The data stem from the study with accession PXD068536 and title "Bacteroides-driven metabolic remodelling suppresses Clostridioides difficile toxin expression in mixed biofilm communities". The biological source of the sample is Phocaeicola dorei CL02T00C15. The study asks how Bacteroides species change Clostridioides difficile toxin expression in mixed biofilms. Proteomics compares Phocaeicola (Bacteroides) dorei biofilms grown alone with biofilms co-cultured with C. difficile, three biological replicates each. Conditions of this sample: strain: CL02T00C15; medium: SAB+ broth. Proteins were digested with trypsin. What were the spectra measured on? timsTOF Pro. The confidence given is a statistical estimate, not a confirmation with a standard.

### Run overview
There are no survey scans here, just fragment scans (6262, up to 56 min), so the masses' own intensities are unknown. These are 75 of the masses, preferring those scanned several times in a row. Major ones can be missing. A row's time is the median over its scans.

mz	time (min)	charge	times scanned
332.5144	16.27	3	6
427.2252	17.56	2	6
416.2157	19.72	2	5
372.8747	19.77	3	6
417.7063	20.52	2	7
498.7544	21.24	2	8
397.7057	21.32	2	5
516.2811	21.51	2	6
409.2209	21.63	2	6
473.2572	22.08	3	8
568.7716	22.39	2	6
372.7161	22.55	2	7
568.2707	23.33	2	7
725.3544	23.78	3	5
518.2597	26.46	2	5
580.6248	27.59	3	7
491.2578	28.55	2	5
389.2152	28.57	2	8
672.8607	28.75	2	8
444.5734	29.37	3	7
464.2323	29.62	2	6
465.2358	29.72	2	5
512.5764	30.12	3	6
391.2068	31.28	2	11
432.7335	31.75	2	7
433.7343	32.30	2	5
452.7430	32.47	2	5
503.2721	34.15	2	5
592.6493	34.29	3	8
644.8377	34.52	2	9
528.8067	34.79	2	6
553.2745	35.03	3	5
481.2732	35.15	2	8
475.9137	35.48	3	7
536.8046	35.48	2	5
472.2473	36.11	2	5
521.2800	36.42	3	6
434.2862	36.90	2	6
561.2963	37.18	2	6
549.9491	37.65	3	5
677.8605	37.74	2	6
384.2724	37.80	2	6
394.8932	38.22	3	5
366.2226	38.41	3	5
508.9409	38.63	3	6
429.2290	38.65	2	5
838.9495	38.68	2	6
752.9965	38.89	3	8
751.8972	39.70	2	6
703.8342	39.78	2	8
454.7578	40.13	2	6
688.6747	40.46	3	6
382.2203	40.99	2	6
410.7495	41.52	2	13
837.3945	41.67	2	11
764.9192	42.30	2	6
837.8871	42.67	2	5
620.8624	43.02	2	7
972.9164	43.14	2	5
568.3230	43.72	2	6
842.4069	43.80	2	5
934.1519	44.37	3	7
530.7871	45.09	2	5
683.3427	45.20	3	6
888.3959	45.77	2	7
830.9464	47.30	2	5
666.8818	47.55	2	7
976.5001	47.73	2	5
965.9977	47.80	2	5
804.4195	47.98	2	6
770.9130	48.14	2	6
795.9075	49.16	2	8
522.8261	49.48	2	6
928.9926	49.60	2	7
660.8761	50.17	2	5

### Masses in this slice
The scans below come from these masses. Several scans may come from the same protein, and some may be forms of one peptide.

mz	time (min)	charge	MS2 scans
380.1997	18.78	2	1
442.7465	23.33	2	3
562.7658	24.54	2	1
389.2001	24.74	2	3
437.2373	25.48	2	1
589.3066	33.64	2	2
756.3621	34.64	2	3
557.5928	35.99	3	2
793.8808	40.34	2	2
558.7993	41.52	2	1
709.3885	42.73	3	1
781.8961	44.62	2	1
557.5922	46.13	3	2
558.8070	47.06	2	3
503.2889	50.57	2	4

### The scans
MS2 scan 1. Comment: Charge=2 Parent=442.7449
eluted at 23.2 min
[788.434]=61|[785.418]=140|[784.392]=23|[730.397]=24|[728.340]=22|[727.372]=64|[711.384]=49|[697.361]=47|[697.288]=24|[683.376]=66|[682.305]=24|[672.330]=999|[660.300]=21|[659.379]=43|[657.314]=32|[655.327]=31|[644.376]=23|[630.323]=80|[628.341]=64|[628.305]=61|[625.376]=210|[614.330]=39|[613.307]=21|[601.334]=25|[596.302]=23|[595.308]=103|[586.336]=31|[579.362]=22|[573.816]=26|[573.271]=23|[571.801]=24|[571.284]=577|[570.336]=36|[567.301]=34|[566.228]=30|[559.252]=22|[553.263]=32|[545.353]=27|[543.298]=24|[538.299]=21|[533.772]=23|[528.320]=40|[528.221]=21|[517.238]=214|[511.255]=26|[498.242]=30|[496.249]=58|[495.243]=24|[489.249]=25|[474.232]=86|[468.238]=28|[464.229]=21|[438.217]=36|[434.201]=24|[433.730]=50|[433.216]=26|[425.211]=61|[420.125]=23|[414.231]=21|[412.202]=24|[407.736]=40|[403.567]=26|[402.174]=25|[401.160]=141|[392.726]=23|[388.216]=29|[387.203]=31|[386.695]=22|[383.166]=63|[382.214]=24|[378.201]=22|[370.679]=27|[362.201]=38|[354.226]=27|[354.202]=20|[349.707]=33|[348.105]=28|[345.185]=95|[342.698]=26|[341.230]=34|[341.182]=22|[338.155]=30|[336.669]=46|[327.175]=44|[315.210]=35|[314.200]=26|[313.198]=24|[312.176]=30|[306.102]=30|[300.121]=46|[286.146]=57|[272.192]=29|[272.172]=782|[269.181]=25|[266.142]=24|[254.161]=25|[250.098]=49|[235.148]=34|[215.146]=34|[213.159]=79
What it could be:
- VITPSDPR, 99%
From: Membrane protein (CE91St7_30020, A0A076IKJ9)
Explained peaks: y2 = 272.172, y3 = 387.203, y4 = 474.232, y5 = 571.284, y5^2 = 286.146, y6 = 672.330, y6^2 = 336.669, y7 = 785.418, b2 = 213.159, y2-18 = 254.161, b6-18 = 595.308, internal PSD = 300.121

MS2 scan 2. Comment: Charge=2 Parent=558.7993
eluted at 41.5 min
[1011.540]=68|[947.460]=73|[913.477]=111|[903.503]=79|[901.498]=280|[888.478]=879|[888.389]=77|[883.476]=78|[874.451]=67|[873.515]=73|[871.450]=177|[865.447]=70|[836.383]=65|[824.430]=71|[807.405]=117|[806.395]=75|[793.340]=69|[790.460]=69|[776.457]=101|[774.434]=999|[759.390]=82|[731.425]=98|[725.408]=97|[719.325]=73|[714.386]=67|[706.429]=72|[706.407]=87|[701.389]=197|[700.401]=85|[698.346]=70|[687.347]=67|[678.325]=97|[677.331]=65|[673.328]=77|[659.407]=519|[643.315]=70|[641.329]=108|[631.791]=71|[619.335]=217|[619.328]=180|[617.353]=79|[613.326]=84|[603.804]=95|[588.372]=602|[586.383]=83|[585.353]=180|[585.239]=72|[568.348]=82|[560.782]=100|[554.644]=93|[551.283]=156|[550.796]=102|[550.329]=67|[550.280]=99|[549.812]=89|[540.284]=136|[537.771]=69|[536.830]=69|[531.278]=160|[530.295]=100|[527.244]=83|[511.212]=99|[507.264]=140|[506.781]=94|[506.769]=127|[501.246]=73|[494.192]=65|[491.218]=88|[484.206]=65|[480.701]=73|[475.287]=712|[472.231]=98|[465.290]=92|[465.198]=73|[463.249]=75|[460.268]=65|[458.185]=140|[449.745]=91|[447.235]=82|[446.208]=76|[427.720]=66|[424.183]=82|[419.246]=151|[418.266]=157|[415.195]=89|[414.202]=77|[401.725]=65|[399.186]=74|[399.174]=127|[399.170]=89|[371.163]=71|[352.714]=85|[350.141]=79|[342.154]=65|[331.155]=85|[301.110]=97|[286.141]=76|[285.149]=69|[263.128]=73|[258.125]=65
What it could be:
- DLNDALGGLTK, 99%
From: Membrane protein (CE91St7_30020, A0A076IKJ9)
Explained peaks: y4 = 418.266, y5 = 475.287, y6 = 588.372, y7 = 659.407, y8 = 774.434, y9 = 888.478, b4 = 458.185, y9-17 = 871.450, b5-18 = 511.212, precursor-17^2 = 550.280

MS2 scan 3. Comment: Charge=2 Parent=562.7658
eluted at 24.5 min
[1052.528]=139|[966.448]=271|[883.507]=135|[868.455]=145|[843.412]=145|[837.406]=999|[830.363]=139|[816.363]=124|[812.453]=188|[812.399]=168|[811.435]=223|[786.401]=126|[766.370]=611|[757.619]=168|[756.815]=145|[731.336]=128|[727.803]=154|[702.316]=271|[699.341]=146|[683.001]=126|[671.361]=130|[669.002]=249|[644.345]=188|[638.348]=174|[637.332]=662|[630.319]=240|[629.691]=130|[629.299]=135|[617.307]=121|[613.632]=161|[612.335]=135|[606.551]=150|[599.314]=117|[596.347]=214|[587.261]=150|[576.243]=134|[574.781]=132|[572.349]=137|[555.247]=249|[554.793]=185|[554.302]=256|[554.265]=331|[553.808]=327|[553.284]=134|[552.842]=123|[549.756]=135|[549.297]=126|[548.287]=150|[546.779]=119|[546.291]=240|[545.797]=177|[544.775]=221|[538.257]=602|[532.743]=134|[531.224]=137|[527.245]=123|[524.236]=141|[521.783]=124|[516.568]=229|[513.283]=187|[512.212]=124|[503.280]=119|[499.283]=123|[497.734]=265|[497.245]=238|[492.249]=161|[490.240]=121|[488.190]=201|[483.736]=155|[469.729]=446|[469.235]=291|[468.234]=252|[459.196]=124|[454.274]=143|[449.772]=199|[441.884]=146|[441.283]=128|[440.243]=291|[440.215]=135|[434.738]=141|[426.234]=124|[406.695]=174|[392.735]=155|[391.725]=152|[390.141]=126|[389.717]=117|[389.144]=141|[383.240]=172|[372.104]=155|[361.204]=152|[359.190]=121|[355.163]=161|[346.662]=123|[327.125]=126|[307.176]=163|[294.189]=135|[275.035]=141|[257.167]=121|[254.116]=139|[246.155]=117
What it could be:
- ASEAEVYEAR, 99%
From: TolC family protein (DWW04_15590, A0A412Z1V3)
Explained peaks: y2 = 246.155, y4 = 538.257, y5 = 637.332, y6 = 766.370, y7 = 837.406, y8 = 966.448, y8^2 = 483.736, y9^2 = 527.245, b5 = 488.190, b6 = 587.261

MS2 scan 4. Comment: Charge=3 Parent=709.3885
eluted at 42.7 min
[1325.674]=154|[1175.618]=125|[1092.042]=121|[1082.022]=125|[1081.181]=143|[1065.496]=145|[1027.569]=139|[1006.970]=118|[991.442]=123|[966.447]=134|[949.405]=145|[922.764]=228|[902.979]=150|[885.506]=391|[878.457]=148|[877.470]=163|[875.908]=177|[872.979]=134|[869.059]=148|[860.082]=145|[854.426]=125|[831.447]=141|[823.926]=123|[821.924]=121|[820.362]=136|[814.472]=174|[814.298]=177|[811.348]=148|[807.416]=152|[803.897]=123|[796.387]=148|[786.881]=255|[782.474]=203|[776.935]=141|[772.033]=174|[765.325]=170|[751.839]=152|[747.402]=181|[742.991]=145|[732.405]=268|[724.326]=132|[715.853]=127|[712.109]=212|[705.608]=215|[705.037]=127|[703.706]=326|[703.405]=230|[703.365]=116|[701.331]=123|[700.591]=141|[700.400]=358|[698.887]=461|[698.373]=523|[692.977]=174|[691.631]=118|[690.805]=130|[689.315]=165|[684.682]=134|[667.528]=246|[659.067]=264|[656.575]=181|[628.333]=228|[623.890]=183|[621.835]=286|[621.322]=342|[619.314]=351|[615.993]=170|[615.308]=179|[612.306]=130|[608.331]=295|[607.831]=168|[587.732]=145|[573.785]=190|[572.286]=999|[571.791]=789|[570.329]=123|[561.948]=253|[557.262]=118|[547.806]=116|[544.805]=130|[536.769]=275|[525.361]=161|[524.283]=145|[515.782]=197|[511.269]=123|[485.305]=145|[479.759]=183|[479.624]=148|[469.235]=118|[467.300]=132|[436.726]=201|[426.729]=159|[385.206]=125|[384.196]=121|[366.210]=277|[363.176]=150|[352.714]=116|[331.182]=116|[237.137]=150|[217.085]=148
What it could be:
- HVFPHLPENAVADTLPVAAK, 90%
From: Membrane protein (CE91St7_30020, A0A076IKJ9)
Explained peaks: y5 = 485.305, y8 = 814.472, y9 = 885.506, y14^2 = 698.373, b2 = 237.137, b3 = 384.196, b6^2 = 366.210, b10^2 = 571.791, b11^2 = 621.322, precursor-17^3 = 703.706

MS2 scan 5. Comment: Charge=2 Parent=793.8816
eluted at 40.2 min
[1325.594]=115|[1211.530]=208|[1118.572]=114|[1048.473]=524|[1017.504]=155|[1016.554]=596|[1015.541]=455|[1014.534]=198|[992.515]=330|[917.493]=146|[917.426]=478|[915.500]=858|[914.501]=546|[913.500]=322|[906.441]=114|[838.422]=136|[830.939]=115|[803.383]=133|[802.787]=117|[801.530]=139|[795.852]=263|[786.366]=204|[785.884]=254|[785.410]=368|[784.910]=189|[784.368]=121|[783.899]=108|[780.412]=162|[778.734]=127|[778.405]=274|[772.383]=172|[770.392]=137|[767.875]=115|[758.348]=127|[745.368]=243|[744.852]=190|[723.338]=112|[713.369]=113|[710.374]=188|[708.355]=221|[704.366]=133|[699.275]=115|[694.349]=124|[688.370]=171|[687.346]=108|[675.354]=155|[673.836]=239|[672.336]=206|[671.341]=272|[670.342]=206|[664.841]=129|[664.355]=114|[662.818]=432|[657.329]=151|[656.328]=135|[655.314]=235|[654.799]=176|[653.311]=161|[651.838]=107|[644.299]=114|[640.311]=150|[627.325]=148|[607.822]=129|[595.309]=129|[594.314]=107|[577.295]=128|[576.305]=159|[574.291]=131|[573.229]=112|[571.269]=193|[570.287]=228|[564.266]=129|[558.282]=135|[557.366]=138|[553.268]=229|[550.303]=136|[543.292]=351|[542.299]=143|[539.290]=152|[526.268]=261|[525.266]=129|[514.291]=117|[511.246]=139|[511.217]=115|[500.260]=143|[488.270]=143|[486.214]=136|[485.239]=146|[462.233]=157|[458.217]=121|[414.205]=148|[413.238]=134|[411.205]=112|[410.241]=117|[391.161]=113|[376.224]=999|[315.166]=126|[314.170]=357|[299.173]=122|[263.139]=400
What it could be:
- VYLYMNDNENALK, 99%
From: Membrane protein (CE91St7_30020, A0A076IKJ9)
Explained peaks: y6 = 688.370, y7 = 803.383, y8 = 917.426, y9 = 1048.473, y10 = 1211.530, y11^2 = 662.818, b2 = 263.139, b3 = 376.224, b4 = 539.290, b6 = 784.368, y6-18 = 670.342, y6-17 = 671.341, y7-17 = 786.366, internal NAL = 299.173

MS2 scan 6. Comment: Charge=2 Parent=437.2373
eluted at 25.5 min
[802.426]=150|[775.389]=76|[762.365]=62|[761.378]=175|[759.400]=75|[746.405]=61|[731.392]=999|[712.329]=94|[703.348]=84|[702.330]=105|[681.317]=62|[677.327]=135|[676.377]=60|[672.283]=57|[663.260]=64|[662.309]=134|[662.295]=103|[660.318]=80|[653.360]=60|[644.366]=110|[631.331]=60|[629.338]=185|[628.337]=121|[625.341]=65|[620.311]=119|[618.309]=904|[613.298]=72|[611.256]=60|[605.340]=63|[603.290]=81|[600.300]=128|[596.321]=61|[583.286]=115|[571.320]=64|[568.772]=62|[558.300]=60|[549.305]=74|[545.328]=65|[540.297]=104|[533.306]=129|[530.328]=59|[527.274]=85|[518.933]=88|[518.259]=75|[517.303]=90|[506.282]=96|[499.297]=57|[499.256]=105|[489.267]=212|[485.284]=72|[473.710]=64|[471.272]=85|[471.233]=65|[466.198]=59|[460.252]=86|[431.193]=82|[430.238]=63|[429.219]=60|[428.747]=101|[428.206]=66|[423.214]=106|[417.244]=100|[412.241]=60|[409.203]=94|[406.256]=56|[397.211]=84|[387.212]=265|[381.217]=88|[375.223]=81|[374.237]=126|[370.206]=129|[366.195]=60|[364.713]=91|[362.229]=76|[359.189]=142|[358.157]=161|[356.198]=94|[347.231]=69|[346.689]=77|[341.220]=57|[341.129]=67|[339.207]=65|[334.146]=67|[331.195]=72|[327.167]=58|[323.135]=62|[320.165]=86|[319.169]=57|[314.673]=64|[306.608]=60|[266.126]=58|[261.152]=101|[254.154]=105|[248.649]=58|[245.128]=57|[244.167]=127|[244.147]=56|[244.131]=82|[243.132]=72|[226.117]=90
What it could be:
- AAIEDLNK, 95%
From: TolC family protein (DWW04_15590, A0A412Z1V3)
Explained peaks: y2 = 261.152, y3 = 374.237, y4 = 489.267, y5 = 618.309, y6 = 731.392, y6^2 = 366.195, y7 = 802.426, y2-17 = 244.131, y5-18 = 600.300, internal IED = 358.157

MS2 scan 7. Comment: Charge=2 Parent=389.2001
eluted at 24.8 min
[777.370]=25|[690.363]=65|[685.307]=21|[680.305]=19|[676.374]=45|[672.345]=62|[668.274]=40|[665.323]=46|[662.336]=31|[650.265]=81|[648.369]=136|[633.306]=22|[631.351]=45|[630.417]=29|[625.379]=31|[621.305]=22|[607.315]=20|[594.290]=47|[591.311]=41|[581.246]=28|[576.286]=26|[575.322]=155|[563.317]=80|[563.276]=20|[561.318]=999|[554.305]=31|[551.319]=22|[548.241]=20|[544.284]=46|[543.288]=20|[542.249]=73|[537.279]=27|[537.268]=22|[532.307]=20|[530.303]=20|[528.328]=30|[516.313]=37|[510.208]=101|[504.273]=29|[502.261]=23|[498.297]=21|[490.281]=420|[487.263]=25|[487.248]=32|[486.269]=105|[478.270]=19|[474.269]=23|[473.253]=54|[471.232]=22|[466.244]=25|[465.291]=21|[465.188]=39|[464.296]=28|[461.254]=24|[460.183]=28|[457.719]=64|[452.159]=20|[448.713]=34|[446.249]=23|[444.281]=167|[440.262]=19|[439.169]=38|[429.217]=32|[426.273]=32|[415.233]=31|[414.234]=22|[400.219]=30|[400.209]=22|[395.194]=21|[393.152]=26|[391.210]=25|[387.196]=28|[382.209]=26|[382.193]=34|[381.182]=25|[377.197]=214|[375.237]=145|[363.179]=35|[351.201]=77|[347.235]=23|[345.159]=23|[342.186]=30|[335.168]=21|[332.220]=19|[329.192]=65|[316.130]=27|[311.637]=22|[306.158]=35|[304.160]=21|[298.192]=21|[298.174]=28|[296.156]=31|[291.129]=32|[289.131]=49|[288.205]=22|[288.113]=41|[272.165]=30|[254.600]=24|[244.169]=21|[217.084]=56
What it could be:
- SEALAMR, 99%
From: Membrane protein (CE91St7_30020, A0A076IKJ9)
Explained peaks: y2 = 306.158, y3 = 377.197, y4 = 490.281, y5 = 561.318, y6 = 690.363, b2 = 217.084, y2-17 = 289.131, y4-17 = 473.253, y5-17 = 544.284, y6-18 = 672.345

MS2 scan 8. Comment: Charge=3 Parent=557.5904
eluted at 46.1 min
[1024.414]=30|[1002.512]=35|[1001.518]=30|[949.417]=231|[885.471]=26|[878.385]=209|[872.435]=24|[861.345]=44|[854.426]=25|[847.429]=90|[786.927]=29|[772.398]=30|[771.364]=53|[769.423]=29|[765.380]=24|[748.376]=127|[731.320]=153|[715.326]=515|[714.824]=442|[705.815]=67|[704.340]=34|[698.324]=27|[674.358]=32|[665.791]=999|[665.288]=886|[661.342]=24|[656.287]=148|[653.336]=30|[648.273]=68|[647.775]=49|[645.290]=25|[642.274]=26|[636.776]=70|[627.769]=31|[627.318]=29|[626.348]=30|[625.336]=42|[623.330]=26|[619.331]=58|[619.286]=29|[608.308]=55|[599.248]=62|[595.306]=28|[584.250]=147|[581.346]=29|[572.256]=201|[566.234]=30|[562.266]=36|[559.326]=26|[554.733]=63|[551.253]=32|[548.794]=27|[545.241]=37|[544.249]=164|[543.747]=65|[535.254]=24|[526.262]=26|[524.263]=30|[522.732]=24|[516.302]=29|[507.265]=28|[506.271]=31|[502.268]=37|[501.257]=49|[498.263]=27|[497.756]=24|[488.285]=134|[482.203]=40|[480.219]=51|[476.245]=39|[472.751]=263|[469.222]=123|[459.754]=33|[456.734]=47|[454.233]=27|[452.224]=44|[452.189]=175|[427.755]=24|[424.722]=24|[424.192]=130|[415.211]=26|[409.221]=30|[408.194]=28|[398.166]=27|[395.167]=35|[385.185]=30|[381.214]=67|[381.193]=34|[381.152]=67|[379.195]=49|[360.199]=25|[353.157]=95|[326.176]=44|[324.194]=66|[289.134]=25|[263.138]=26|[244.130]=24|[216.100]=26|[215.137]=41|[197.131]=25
What it could be:
- ELVGEGHAFFDYMR, 99%
From: Membrane protein (CE91St7_30020, A0A076IKJ9)
Explained peaks: y3 = 469.222, y4 = 584.250, y5 = 731.320, y6 = 878.385, y7 = 949.417, y8^2 = 543.747, y9^2 = 572.256, y10^2 = 636.776, y11^2 = 665.288, y12^2 = 714.824, y13^2 = 771.364, y2-17 = 289.134, y4-18 = 566.234, y10-18^2 = 627.769, y11-18^2 = 656.287, y12-18^2 = 705.815, b3-18 = 324.194, b4-18 = 381.214, b7-18 = 704.340, b10-18^2 = 535.254, a2 = 215.137, internal GEGH = 381.152, internal EGHA = 395.167, y11^2 isotope = 665.791, y12^2 isotope = 715.326

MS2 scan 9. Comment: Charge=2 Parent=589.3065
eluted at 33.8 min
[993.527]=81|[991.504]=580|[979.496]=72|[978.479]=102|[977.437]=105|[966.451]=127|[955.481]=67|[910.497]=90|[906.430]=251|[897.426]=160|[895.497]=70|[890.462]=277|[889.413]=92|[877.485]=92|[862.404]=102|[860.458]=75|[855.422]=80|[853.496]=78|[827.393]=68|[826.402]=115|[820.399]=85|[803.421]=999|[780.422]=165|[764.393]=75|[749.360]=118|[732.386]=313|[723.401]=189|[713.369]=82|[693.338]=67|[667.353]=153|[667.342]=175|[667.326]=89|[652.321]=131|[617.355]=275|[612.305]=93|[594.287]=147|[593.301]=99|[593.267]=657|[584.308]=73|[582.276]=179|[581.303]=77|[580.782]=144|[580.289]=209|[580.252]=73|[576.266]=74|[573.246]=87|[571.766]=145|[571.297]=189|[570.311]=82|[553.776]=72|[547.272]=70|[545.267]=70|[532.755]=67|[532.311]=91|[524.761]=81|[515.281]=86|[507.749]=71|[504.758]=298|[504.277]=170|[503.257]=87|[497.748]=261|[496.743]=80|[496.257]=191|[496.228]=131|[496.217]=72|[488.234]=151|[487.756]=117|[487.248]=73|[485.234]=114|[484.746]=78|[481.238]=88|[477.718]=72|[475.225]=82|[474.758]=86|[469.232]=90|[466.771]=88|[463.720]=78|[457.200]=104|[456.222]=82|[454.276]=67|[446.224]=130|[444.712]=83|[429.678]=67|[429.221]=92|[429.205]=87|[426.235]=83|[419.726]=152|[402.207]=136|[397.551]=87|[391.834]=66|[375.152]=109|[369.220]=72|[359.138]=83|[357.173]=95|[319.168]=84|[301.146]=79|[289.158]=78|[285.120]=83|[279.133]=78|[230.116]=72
What it could be:
- SVTSADLSLER, 99%
From: Membrane protein (CE91St7_30020, A0A076IKJ9)
Explained peaks: y4 = 504.277, y5 = 617.355, y6 = 732.386, y7 = 803.421, y8 = 890.462, y9 = 991.504, y9^2 = 496.257, b5 = 446.224, y4-17 = 487.248, b4-18 = 357.173, internal TSAD = 375.152

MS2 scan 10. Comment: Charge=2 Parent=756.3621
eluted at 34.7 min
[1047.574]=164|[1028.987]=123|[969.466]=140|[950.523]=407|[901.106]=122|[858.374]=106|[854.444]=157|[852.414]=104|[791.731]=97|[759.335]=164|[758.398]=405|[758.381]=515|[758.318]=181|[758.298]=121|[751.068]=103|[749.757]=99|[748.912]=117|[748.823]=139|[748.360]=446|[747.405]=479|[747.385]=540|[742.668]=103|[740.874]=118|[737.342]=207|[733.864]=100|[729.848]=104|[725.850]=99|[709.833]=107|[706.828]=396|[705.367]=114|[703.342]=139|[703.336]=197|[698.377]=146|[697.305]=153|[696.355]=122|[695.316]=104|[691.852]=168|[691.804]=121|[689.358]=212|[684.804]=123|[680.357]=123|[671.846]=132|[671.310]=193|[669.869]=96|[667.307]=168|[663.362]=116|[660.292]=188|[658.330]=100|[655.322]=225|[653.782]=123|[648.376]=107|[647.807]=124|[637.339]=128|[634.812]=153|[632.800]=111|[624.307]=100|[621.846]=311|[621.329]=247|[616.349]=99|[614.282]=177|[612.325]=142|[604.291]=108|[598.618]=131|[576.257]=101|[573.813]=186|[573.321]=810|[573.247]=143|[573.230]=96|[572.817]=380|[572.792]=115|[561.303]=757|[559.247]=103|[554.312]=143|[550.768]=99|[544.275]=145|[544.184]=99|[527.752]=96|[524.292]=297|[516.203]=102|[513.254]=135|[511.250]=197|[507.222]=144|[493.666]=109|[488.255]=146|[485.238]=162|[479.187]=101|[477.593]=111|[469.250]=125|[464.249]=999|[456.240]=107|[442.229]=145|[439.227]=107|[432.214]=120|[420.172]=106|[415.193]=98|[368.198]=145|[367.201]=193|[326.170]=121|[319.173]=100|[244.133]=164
What it could be:
- VPEGNYYAAVEGSR, 90%
From: NADH-quinone oxidoreductase subunit D (nuoD, A0AA95HQK1)
Explained peaks: y3 = 319.173, y7 = 689.358, y8 = 852.414, y13^2 = 706.828, b3 = 326.170, b6 = 660.292

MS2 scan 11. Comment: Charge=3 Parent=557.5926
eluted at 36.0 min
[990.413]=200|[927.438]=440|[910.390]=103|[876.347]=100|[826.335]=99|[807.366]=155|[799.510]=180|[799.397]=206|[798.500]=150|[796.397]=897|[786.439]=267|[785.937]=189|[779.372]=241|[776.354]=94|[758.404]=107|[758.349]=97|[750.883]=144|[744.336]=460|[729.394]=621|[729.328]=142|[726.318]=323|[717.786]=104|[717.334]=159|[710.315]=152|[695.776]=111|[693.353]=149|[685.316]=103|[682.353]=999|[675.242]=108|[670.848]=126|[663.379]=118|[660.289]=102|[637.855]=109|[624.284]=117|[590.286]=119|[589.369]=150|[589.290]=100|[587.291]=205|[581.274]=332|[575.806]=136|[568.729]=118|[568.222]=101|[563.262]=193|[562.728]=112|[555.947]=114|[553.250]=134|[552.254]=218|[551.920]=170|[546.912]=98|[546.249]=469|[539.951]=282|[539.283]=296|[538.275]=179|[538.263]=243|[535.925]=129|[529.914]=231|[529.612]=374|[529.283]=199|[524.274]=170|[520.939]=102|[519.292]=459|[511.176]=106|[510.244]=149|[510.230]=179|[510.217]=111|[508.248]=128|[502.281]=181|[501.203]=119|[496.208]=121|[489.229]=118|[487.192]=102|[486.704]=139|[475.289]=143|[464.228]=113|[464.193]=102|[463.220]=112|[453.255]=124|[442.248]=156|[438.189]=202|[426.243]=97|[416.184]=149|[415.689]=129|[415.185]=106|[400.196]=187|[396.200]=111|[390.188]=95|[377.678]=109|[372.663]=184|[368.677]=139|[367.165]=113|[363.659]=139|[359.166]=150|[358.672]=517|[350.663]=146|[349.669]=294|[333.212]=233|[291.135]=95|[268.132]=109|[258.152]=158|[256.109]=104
What it could be:
- EKHDAYMNYWSVK, 99%
From: Membrane protein (CE91St7_30020, A0A076IKJ9)
Explained peaks: y3 = 333.212, y4 = 519.292, y5 = 682.353, y6 = 796.397, y7 = 927.438, y7^2 = 464.228, b4 = 510.230, b5 = 581.274, b5^2 = 291.135, b6 = 744.336, b6^2 = 372.663, b7^2 = 438.189, y6-17 = 779.372, y6-17^2 = 390.188, b5-18 = 563.262, b6-18 = 726.318, b6-18^2 = 363.659, b8-17^2 = 486.704, b9-17^2 = 568.222, precursor-17^3 = 551.920, internal NYW = 464.193, internal HDAY = 487.192, precursor-17^3 isotope = 552.254, b9-17^2 isotope = 568.729

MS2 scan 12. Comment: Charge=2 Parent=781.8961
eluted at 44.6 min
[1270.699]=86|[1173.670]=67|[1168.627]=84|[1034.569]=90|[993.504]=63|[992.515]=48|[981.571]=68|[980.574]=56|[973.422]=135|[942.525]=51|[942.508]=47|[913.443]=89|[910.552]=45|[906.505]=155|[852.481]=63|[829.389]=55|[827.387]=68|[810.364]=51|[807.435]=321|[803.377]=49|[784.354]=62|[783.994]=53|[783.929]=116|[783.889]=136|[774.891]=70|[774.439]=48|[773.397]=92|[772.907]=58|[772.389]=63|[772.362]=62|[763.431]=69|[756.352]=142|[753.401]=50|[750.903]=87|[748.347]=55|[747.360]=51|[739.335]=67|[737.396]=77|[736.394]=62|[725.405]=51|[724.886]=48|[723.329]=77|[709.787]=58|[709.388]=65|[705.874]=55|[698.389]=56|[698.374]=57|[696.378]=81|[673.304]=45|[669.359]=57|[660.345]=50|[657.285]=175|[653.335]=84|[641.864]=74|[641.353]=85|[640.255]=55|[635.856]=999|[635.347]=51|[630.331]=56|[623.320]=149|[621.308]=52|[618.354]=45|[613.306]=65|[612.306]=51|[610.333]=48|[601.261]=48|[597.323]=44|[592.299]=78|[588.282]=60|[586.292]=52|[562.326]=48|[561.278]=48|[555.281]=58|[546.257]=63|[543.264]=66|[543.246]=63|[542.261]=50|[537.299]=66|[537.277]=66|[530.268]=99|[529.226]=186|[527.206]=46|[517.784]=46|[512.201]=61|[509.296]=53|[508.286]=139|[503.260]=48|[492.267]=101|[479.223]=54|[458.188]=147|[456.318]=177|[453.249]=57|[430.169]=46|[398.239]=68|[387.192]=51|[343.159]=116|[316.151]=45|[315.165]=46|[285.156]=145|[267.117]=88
What it could be:
- NIDDAQVALN[Deamidated]GIYR, 99%
From: Membrane protein (CE91St7_30020, A0A076IKJ9)
Explained peaks: y4 = 508.286, y5 = 623.320, y6 = 736.394, y7 = 807.435, y8 = 906.505, y9 = 1034.569, y9^2 = 517.784, b3 = 343.159, b4 = 458.188, b5 = 529.226, b6 = 657.285, b7 = 756.352, b8 = 827.387, b5-17 = 512.201, b6-17 = 640.255, b7-17 = 739.335, b8-17 = 810.364, a3 = 315.165

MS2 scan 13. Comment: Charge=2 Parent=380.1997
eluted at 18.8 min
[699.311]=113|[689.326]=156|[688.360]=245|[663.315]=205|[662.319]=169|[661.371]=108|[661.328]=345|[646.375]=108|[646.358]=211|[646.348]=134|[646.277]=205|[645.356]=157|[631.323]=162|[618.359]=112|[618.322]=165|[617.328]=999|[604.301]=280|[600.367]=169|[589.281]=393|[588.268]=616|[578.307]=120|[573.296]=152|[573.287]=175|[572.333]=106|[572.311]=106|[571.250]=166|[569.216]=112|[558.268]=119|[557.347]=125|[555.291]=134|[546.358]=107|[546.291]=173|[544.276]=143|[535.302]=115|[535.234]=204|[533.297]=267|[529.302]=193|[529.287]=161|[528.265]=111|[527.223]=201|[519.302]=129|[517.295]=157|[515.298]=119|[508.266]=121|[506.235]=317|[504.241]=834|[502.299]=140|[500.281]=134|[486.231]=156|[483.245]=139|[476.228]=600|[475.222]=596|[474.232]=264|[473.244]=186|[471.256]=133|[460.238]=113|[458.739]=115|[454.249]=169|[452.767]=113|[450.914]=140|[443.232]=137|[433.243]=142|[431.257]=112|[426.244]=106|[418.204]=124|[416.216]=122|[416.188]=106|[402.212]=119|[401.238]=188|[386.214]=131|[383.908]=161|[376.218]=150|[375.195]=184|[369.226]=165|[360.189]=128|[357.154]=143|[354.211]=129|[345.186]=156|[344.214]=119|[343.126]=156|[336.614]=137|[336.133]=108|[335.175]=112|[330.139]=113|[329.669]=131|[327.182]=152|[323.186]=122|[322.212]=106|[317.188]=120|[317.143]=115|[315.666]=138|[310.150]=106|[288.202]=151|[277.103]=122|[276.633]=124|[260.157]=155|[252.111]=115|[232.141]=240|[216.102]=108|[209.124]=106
What it could be: no peptide assigned

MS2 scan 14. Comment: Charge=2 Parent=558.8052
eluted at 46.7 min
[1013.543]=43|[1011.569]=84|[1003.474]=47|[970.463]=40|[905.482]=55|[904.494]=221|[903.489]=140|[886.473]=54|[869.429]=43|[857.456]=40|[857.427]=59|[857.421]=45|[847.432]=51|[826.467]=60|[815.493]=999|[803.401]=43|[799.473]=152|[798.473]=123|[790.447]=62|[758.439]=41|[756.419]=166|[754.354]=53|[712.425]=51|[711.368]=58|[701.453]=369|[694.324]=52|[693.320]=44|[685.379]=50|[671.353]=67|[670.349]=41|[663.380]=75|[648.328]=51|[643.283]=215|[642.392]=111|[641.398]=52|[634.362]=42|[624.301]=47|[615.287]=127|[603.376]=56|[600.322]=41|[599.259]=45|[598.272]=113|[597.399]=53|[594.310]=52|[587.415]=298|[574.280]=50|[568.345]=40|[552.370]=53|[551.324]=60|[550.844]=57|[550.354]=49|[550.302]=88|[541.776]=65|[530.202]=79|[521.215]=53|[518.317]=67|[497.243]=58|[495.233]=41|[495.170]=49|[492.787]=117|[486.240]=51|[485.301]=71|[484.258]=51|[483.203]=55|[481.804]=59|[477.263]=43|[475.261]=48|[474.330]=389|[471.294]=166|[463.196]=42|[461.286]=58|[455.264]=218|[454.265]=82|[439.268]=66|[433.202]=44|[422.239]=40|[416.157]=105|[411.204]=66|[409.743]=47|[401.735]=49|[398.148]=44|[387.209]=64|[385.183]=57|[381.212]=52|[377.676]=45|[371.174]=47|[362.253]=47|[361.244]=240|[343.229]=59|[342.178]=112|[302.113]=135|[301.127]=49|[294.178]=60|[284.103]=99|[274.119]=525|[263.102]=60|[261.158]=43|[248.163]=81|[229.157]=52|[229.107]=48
What it could be:
- DWNNLILTK, 99%
From: Membrane protein (CE91St7_30020, A0A076IKJ9)
Explained peaks: y2 = 248.163, y3 = 361.244, y4 = 474.330, y5 = 587.415, y6 = 701.453, y7 = 815.493, b2 = 302.113, b3 = 416.157, b4 = 530.202, b5 = 643.283, y3-18 = 343.229, y4-17^2 = 229.157, y7-17 = 798.473, y8-17^2 = 492.787, b2-18 = 284.103, b3-18 = 398.148, a2 = 274.119, a5 = 615.287, internal WN = 301.127, internal NNL = 342.178, internal NNLI = 455.264

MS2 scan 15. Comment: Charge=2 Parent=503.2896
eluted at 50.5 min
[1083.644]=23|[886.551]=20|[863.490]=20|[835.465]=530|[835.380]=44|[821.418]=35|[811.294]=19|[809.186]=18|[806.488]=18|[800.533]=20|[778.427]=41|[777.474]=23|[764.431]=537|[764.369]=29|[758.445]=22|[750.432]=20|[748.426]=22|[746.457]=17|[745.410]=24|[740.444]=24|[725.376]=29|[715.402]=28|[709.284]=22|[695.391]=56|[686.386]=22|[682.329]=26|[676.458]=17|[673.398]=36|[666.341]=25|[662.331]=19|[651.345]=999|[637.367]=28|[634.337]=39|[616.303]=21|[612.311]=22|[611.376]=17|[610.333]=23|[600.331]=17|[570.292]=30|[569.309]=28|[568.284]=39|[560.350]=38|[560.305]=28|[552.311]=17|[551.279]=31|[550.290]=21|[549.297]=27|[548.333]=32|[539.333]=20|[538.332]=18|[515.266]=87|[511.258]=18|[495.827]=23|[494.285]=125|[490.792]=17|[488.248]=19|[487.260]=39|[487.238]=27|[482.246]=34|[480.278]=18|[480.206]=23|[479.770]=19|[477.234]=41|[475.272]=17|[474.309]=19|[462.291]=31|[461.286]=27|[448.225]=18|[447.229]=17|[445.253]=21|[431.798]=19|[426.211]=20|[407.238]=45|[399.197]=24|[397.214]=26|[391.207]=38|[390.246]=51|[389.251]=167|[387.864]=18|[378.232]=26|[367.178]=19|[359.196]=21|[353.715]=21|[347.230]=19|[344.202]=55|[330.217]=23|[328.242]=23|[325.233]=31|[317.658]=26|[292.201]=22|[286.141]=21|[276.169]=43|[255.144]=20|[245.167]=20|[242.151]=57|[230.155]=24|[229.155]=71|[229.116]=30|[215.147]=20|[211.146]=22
What it could be:
- GLALFDLTR, 98%
From: Membrane protein (CE91St7_30020, A0A076IKJ9)
Explained peaks: y2 = 276.169, y3 = 389.251, y5 = 651.345, y6 = 764.431, y7 = 835.465, b3 = 242.151, y5-17^2 = 317.658, precursor-18^2 = 494.285, internal DL = 229.116, internal FDLT = 477.234

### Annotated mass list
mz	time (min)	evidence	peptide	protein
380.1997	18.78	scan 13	not assigned	-
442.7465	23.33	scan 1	VITPSDPR	Membrane protein (A0A076IKJ9)
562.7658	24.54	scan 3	ASEAEVYEAR	TolC family protein (A0A412Z1V3)
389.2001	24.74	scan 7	SEALAMR	Membrane protein (A0A076IKJ9)
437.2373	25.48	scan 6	AAIEDLNK	TolC family protein (A0A412Z1V3)
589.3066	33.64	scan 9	SVTSADLSLER	Membrane protein (A0A076IKJ9)
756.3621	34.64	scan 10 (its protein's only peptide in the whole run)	VPEGNYYAAVEGSR	nuoD (rests on one peptide)
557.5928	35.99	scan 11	EKHDAYMNYWSVK	Membrane protein (A0A076IKJ9)
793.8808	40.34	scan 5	VYLYMNDNENALK	Membrane protein (A0A076IKJ9)
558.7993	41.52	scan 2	DLNDALGGLTK	Membrane protein (A0A076IKJ9)
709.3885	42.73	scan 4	HVFPHLPENAVADTLPVAAK	Membrane protein (A0A076IKJ9)
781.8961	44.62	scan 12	NIDDAQVALN[Deamidated]GIYR	Membrane protein (A0A076IKJ9)
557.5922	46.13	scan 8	ELVGEGHAFFDYMR	Membrane protein (A0A076IKJ9)
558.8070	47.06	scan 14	DWNNLILTK	Membrane protein (A0A076IKJ9)
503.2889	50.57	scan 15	GLALFDLTR	Membrane protein (A0A076IKJ9)

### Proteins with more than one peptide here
- Scans 1, 2, 4, 5, 7, 8, 9, 11, 12, 14 and 15: 11 peptides of Membrane protein (CE91St7_30020, A0A076IKJ9). These scans cover residues 40-53, 143-158, 202-225, 231-243, 306-314, 329-348, 419-429, 437-450 and 471-478 of its 499 residues.
- Scans 3 and 6: 2 peptides of TolC family protein (DWW04_15590, A0A412Z1V3). These scans cover residues 121-128 and 177-186 of its 443 residues.